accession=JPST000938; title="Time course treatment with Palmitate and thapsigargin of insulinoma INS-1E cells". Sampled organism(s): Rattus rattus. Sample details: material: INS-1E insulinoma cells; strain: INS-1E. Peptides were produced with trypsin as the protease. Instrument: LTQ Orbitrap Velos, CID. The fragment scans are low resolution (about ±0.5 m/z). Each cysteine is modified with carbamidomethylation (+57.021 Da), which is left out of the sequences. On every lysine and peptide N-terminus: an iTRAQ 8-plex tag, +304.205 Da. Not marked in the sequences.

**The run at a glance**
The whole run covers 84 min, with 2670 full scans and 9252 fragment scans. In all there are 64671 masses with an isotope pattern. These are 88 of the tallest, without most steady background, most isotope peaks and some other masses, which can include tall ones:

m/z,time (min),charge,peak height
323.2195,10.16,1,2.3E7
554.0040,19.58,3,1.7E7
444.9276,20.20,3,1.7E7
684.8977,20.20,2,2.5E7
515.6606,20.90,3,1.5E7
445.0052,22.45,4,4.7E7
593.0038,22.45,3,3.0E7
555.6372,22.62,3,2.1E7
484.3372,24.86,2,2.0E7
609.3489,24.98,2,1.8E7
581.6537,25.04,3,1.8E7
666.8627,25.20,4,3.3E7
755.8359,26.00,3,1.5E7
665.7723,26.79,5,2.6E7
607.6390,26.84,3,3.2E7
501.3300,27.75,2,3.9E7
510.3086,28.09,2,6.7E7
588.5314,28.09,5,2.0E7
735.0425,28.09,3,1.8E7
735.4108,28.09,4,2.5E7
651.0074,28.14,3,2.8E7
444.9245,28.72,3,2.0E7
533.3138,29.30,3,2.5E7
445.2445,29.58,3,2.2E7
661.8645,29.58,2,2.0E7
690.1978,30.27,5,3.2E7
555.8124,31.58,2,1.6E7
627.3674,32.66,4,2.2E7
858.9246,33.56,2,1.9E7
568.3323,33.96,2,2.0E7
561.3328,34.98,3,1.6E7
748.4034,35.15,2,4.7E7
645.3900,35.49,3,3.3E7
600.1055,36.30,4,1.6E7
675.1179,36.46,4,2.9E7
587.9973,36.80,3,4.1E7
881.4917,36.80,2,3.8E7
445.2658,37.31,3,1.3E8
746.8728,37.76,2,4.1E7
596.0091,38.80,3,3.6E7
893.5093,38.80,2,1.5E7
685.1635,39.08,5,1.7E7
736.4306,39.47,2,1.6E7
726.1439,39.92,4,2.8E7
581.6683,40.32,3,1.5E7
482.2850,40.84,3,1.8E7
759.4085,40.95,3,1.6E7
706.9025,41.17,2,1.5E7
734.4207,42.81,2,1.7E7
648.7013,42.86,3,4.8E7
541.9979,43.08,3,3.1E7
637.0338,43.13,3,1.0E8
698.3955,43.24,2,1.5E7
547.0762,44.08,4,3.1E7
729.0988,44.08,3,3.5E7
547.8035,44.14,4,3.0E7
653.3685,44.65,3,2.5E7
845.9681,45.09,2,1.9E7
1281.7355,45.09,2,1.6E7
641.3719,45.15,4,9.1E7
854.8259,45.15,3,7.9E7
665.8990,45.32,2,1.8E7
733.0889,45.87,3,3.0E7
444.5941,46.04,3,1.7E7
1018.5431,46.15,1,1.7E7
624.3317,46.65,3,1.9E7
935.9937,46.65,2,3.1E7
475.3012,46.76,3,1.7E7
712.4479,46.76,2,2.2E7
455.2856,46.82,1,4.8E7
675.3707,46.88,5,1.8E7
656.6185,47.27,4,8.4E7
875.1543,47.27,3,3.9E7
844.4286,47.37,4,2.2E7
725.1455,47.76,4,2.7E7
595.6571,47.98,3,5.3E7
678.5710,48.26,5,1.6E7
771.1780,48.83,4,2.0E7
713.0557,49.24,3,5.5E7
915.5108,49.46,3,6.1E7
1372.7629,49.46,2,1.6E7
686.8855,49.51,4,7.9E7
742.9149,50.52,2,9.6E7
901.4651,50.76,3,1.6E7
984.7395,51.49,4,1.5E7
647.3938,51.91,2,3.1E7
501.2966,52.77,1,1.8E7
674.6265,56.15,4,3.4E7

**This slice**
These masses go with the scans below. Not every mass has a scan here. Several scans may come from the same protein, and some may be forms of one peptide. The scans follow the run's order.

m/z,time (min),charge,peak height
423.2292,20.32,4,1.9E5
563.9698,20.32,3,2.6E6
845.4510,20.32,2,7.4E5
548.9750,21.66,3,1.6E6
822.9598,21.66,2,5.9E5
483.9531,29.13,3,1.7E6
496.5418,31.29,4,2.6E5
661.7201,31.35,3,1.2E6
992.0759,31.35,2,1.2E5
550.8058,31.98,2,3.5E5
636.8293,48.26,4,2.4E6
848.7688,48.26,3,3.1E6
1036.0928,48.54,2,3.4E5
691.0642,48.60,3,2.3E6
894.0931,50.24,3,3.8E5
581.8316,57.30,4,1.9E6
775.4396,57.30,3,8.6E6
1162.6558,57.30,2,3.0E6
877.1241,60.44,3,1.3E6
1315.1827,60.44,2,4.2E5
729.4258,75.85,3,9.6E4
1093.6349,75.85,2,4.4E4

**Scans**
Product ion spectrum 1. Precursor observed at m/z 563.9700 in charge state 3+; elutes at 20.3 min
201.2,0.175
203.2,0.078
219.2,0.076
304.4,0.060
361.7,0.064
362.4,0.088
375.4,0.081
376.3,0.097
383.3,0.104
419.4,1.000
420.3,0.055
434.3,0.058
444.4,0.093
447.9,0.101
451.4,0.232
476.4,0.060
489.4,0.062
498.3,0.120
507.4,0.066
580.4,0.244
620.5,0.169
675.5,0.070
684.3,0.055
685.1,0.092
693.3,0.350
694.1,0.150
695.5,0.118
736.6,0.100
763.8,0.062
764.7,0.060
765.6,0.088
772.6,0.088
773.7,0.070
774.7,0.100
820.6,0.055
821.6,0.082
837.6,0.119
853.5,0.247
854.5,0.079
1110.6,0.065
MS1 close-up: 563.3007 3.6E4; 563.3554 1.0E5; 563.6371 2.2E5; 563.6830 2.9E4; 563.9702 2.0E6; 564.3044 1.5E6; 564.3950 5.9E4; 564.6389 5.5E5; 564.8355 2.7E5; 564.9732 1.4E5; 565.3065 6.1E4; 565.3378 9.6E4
Candidate peptides: {"RFNDGTDEK": "secure, 99%"}
Protein: ATP synthase F(1) complex subunit alpha, mitochondrial (Atp5f1a, P15999, Rattus norvegicus)
Assignments:
- 451.4: y1
- 580.4: y2
- 695.5: y3
- 853.5: y5
- 361.7: b3^2
- 837.6: b4
- 419.4: b4^2
- 447.9: b5^2
- 498.3: b6^2
- 1110.6: b7
- 620.5: b8^2
- 434.3: y1-NH3
- 820.6: b4-NH3
- 489.4: b6-H2O^2
- 854.5: y5 13C

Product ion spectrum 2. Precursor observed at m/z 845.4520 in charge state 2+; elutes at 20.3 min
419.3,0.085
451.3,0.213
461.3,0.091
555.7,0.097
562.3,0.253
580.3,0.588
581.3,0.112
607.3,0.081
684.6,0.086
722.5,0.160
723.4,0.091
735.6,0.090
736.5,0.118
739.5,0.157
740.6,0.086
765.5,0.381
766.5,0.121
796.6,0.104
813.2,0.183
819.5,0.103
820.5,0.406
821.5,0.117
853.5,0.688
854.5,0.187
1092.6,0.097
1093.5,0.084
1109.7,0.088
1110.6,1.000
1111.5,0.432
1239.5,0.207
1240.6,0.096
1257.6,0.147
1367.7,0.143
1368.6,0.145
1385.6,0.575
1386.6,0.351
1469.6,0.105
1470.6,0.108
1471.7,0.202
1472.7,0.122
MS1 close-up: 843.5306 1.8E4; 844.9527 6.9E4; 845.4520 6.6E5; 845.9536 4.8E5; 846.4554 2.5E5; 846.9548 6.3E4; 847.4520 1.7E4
Same neutral mass as scan 1, at another charge and at about the same time. Recurring here: that scan's b4^2, b7, y1 and y5.
Candidate peptides: {"RFNDGTDEK": "secure, 99%"}
Protein: ATP synthase F(1) complex subunit alpha, mitochondrial (Atp5f1a, P15999, Rattus norvegicus)
Assignments:
- 451.3: y1
- 796.6: y4
- 853.5: y5
- 461.3: b1
- 722.5: b3
- 419.3: b4^2
- 1110.6: b7
- 1239.5: b8
- 562.3: y2-H2O
- 819.5: b4-H2O
- 820.5: b4-NH3
- 1092.6: b7-H2O
- 580.3: y2 or a2
- 723.4: b3 13C
- 821.5: b4-NH3 13C
- 854.5: y5 13C
- 1111.5: b7 13C
- 1240.6: b8 13C

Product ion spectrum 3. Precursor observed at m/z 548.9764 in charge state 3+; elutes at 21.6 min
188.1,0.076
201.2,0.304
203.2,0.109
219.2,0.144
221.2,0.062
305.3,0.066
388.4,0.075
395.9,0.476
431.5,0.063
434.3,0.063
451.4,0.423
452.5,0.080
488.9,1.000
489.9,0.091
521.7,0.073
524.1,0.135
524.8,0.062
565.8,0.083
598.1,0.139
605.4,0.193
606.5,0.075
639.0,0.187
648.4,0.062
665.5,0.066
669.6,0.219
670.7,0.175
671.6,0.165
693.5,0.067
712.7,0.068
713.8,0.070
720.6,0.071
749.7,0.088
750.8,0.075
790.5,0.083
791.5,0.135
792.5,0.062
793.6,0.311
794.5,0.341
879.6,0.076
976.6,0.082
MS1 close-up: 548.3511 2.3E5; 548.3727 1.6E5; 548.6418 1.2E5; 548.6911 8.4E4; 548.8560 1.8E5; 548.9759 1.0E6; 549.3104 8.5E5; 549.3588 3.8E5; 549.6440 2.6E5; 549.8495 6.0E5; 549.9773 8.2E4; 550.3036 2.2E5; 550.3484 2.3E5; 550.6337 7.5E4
Candidate peptides: {"RLTDADAM(ox)K": "secure, 99%"}
Protein: ATP synthase F(1) complex subunit alpha, mitochondrial (Atp5f1a, P15999, Rattus norvegicus)
Assignments:
- 451.4: y1
- 669.6: y3
- 790.5: b4
- 395.9: b4^2
- 431.5: b5^2
- 976.6: b6
- 488.9: b6^2
- 524.1: b7^2
- 598.1: b8^2
- 434.3: y1-NH3
- 452.5: y1 13C

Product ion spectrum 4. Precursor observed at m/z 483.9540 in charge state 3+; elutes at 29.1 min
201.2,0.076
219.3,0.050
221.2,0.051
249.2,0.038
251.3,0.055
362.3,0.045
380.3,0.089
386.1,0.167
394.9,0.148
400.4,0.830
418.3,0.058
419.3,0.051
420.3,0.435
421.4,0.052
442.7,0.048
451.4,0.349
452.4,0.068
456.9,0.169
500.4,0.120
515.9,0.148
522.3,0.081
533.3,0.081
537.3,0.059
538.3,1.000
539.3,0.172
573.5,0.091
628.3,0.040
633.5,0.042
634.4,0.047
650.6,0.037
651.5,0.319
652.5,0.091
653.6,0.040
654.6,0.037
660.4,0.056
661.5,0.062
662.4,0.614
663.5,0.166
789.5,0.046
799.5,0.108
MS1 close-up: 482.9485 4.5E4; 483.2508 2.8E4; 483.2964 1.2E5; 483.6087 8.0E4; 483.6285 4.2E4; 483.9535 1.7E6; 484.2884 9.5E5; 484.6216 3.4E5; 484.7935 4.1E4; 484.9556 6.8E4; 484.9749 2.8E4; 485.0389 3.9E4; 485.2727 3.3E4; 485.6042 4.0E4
Candidate peptides: {"DLEHLSK": "secure, 99%"}
Protein: Protein disulfide-isomerase A4 (Pdia4, P38659, Rattus norvegicus)
Assignments:
- 451.4: y1
- 538.3: y2
- 651.5: y3
- 394.9: y4^2
- 515.9: y6^2
- 420.3: b1
- 533.3: b2
- 662.4: b3
- 799.5: b4
- 400.4: b4^2
- 456.9: b5^2
- 500.4: b6^2
- 633.5: y3-H2O
- 421.4: b1 13C
- 452.4: y1 13C
- 539.3: y2 13C
- 652.5: y3 13C
- 663.5: b3 13C

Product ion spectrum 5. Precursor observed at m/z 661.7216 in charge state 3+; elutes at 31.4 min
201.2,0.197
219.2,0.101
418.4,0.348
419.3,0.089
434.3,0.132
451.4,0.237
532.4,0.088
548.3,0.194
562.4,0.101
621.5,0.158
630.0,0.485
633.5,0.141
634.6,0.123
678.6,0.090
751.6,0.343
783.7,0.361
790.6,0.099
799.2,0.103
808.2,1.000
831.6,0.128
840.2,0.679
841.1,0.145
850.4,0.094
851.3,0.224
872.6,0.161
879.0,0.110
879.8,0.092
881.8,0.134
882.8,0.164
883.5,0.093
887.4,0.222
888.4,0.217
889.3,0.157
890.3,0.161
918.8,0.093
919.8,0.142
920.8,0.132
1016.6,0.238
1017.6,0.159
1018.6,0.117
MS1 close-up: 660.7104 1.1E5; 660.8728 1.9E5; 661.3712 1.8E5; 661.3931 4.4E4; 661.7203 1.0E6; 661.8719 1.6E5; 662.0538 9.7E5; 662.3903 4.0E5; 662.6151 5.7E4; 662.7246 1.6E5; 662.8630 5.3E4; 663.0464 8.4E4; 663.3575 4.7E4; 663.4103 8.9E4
Candidate peptides: {"ISVREPM(ox)QTGIK": "probable, 90%"}
Protein: ATP synthase F(1) complex subunit alpha, mitochondrial (Atp5f1a, P15999, Rattus norvegicus)
Assignments:
- 451.4: y1
- 621.5: y3
- 850.4: y5
- 783.7: y11^2
- 418.4: b1
- 434.3: y1-NH3
- 872.6: b5-NH3
- 419.3: b1 13C

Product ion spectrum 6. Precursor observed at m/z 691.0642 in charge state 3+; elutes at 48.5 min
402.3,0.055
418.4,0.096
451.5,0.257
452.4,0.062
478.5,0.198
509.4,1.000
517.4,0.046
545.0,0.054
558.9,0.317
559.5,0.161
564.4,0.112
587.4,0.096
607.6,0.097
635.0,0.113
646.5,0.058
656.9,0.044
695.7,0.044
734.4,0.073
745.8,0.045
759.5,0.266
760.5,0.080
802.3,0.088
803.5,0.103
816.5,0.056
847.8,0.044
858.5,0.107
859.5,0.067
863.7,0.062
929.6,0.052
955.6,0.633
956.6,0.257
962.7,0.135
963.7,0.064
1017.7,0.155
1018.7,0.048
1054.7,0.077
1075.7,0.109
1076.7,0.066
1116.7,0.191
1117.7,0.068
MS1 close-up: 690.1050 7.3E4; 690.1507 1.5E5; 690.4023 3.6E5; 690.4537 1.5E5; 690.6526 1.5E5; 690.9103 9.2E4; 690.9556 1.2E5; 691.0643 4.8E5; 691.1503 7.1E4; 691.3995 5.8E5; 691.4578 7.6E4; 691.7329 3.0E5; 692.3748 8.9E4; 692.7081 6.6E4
Candidate peptides: {"RTGAIVDVPVGDELLGR": "secure, 99%"}
Protein: ATP synthase F(1) complex subunit alpha, mitochondrial (Atp5f1a, P15999, Rattus norvegicus)
Assignments:
- 587.4: y5
- 759.5: y7
- 858.5: y8
- 955.6: y9
- 478.5: y9^2
- 1054.7: y10
- 635.0: y12^2
- 803.5: b5
- 402.3: b5^2
- 1017.7: b7
- 509.4: b7^2
- 1116.7: b8
- 558.9: b8^2
- 607.6: b9^2
- 760.5: y7 13C
- 859.5: y8 13C
- 956.6: y9 13C
- 1018.7: b7 13C
- 1117.7: b8 13C

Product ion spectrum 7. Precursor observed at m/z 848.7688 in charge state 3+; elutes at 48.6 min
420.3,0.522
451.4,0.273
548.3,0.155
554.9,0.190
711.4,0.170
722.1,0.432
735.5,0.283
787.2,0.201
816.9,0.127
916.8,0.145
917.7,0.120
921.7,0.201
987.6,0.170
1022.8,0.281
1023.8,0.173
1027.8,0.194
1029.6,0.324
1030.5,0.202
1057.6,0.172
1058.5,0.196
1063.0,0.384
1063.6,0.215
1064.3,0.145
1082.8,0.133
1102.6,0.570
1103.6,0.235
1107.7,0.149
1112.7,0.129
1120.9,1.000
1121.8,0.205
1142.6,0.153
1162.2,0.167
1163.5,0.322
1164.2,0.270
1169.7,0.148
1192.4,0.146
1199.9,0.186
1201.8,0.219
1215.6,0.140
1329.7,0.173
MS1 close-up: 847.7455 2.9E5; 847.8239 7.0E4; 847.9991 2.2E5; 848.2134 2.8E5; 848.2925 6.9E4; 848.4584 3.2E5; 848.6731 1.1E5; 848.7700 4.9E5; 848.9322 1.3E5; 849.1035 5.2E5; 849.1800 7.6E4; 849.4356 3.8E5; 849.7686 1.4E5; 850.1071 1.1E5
Candidate peptides: {"DAGYEFDICFTSVQKR": "secure, 99%"}
Protein: Phosphoglycerate mutase 1 (Pgam1, P25113, Rattus norvegicus)
Assignments:
- 735.5: y3
- 921.7: y5
- 1022.8: y6
- 1169.7: y7
- 1329.7: y8
- 722.1: y9^2
- 1027.8: y14^2
- 1063.0: y15^2
- 420.3: b1
- 548.3: b3
- 711.4: b4
- 987.6: b6
- 1102.6: b7
- 1215.6: b8
- 1023.8: y6 13C
- 1103.6: b7 13C

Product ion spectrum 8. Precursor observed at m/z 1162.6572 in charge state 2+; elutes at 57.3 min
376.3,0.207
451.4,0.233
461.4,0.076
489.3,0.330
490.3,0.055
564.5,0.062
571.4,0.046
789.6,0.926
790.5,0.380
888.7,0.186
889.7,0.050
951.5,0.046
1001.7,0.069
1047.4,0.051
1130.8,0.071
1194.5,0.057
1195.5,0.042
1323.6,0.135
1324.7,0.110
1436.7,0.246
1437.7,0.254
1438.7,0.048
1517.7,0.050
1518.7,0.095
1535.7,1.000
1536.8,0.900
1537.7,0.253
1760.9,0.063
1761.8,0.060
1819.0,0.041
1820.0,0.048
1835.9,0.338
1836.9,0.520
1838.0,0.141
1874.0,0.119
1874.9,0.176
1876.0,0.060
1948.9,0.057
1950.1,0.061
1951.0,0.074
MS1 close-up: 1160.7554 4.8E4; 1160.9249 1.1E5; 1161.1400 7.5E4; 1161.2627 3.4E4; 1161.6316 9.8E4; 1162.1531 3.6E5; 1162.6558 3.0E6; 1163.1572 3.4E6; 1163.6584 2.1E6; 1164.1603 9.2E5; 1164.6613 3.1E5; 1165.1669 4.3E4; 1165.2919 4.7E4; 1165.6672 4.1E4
Candidate peptides: {"ALPFW(diox)NEEIVPQIK": "probable, 85%"}
Protein: Phosphoglycerate mutase 1 (Pgam1, P25113, Rattus norvegicus)
Assignments:
- 451.4: y1
- 564.5: y2
- 789.6: y4
- 888.7: y5
- 1001.7: y6
- 1130.8: y7
- 1835.9: y12
- 1948.9: y13
- 376.3: b1
- 489.3: b2
- 951.5: b5
- 1194.5: b7
- 1323.6: b8
- 1436.7: b9
- 1535.7: b10
- 1760.9: b12
- 1874.0: b13
- 1819.0: y12-NH3
- 1047.4: b6-H2O
- 1517.7: b10-H2O
- 1518.7: b10-NH3
- 461.4: a2
- 490.3: b2 13C
- 790.5: y4 13C
- 889.7: y5 13C
- 1195.5: b7 13C
- 1324.7: b8 13C
- 1437.7: b9 13C
- 1536.8: b10 13C
- 1761.8: b12 13C
- 1820.0: y12-NH3 13C
- 1950.1: y13 13C

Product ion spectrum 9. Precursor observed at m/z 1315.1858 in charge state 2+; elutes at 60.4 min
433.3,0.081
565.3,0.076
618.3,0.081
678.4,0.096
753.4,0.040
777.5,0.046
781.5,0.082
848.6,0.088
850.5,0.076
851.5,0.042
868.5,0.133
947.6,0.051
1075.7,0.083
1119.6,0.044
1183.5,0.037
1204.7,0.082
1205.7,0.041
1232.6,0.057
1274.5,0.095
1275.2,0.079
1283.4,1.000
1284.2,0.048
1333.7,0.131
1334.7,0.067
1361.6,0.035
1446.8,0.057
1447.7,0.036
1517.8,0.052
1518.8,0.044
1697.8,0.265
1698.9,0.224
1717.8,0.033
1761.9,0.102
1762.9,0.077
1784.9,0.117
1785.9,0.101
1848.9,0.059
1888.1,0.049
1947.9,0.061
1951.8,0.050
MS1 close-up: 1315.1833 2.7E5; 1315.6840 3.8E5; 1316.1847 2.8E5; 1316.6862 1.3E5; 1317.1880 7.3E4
Candidate peptides: {"QGQYSPM(ox)AIEEQVAVIYAGVR": "secure, 99%"}
Protein: ATP synthase F(1) complex subunit alpha, mitochondrial (Atp5f1a, P15999, Rattus norvegicus)
Assignments:
- 565.3: y5
- 678.4: y6
- 777.5: y7
- 848.6: y8
- 947.6: y9
- 1075.7: y10
- 1204.7: y11
- 1333.7: y12
- 1446.8: y13
- 1517.8: y14
- 1761.9: y16
- 1848.9: y17
- 433.3: b1
- 618.3: b3
- 781.5: b4
- 868.5: b5
- 1183.5: b8
- 1951.8: b15
- 850.5: b5-H2O
- 753.4: a4
- 1205.7: y11 13C
- 1334.7: y12 13C
- 1447.7: y13 13C
- 1518.8: y14 13C
- 1762.9: y16 13C

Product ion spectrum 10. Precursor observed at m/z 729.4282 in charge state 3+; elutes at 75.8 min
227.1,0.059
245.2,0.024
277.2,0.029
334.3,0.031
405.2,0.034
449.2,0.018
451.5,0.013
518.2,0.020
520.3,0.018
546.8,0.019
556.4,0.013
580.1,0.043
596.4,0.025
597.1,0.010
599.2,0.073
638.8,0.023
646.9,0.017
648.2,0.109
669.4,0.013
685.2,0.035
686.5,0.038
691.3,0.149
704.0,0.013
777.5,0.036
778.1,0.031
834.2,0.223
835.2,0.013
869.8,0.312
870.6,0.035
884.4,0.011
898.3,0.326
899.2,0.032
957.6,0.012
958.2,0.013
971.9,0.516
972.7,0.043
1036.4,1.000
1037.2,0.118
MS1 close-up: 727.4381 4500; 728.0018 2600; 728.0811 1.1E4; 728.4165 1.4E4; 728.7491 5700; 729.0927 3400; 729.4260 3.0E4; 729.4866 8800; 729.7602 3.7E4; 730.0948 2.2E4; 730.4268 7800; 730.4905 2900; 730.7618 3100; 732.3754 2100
Candidate peptides: {"LKEIVTNFLAGFEP": "secure, 99%"}
Protein: ATP synthase F(1) complex subunit alpha, mitochondrial (Atp5f1a, P15999, Rattus norvegicus)
Assignments:
- 245.2: y2
- 596.4: b5^2
- 777.5: b8^2
- 834.2: b9^2
- 869.8: b10^2
- 898.3: b11^2
- 971.9: b12^2
- 1036.4: b13^2
- 227.1: y2-H2O

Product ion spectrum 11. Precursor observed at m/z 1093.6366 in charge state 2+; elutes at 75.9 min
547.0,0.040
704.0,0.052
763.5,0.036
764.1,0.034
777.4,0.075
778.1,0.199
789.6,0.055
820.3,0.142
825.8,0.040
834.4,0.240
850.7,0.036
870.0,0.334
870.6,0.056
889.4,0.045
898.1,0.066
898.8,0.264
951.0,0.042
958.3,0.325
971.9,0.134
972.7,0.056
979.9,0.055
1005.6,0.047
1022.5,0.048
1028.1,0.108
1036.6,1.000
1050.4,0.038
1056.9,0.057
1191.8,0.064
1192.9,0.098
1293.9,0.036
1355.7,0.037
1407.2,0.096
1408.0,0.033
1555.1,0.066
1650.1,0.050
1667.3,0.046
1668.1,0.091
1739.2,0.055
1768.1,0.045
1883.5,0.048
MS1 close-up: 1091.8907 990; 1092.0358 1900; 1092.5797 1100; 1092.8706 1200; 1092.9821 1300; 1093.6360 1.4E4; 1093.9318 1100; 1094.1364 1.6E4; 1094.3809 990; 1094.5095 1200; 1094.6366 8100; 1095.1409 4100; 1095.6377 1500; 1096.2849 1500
The same neutral mass as scan 10, at another charge and at about the same time. The peaks in common include scan 10's b9^2, b10^2 and b12^2.
Candidate peptides: {"LKEIVTNFLAGFEP": "secure, 99%"}
Protein: ATP synthase F(1) complex subunit alpha, mitochondrial (Atp5f1a, P15999, Rattus norvegicus)
Assignments:
- 850.7: b2
- 979.9: b3
- 1191.8: b5
- 1407.2: b7
- 1667.3: b9
- 834.4: b9^2
- 870.0: b10^2
- 971.9: b12^2
- 1650.1: b9-NH3
- 1408.0: b7 13C

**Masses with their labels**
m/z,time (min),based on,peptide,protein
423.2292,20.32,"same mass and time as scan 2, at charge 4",RFNDGTDEK,Atp5f1a
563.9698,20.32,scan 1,RFNDGTDEK,Atp5f1a
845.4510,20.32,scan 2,RFNDGTDEK,Atp5f1a
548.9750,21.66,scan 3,RLTDADAM(ox)K,Atp5f1a
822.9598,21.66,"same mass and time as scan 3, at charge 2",RLTDADAM(ox)K,Atp5f1a
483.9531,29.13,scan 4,DLEHLSK,Pdia4
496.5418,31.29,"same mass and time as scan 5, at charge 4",ISVREPM(ox)QTGIK,Atp5f1a
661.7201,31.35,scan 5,ISVREPM(ox)QTGIK,Atp5f1a
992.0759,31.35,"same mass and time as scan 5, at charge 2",ISVREPM(ox)QTGIK,Atp5f1a
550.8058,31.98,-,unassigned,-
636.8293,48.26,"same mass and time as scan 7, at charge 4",DAGYEFDICFTSVQKR,Pgam1
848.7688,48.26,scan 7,DAGYEFDICFTSVQKR,Pgam1
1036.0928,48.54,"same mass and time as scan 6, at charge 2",RTGAIVDVPVGDELLGR,Atp5f1a
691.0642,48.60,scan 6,RTGAIVDVPVGDELLGR,Atp5f1a
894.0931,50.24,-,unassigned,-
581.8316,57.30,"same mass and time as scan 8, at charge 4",ALPFW(diox)NEEIVPQIK,Pgam1
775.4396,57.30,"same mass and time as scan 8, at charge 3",ALPFW(diox)NEEIVPQIK,Pgam1
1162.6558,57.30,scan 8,ALPFW(diox)NEEIVPQIK,Pgam1
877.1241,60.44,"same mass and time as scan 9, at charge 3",QGQYSPM(ox)AIEEQVAVIYAGVR,Atp5f1a
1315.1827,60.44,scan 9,QGQYSPM(ox)AIEEQVAVIYAGVR,Atp5f1a
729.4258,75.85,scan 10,LKEIVTNFLAGFEP,Atp5f1a
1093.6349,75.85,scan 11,LKEIVTNFLAGFEP,Atp5f1a

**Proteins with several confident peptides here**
- Scans 1, 2, 3, 5, 6, 9, 10 and 11: 6 peptides of ATP synthase F(1) complex subunit alpha, mitochondrial (Atp5f1a, P15999, Rattus norvegicus). These scans cover residues 133-149, 183-194, 231-239, 262-270, 473-493 and 540-553 of its 553 residues.
- Scans 7 and 8: 2 peptides of Phosphoglycerate mutase 1 (Pgam1, P25113, Rattus norvegicus). These scans cover residues 47-62 and 163-176 of its 254 residues.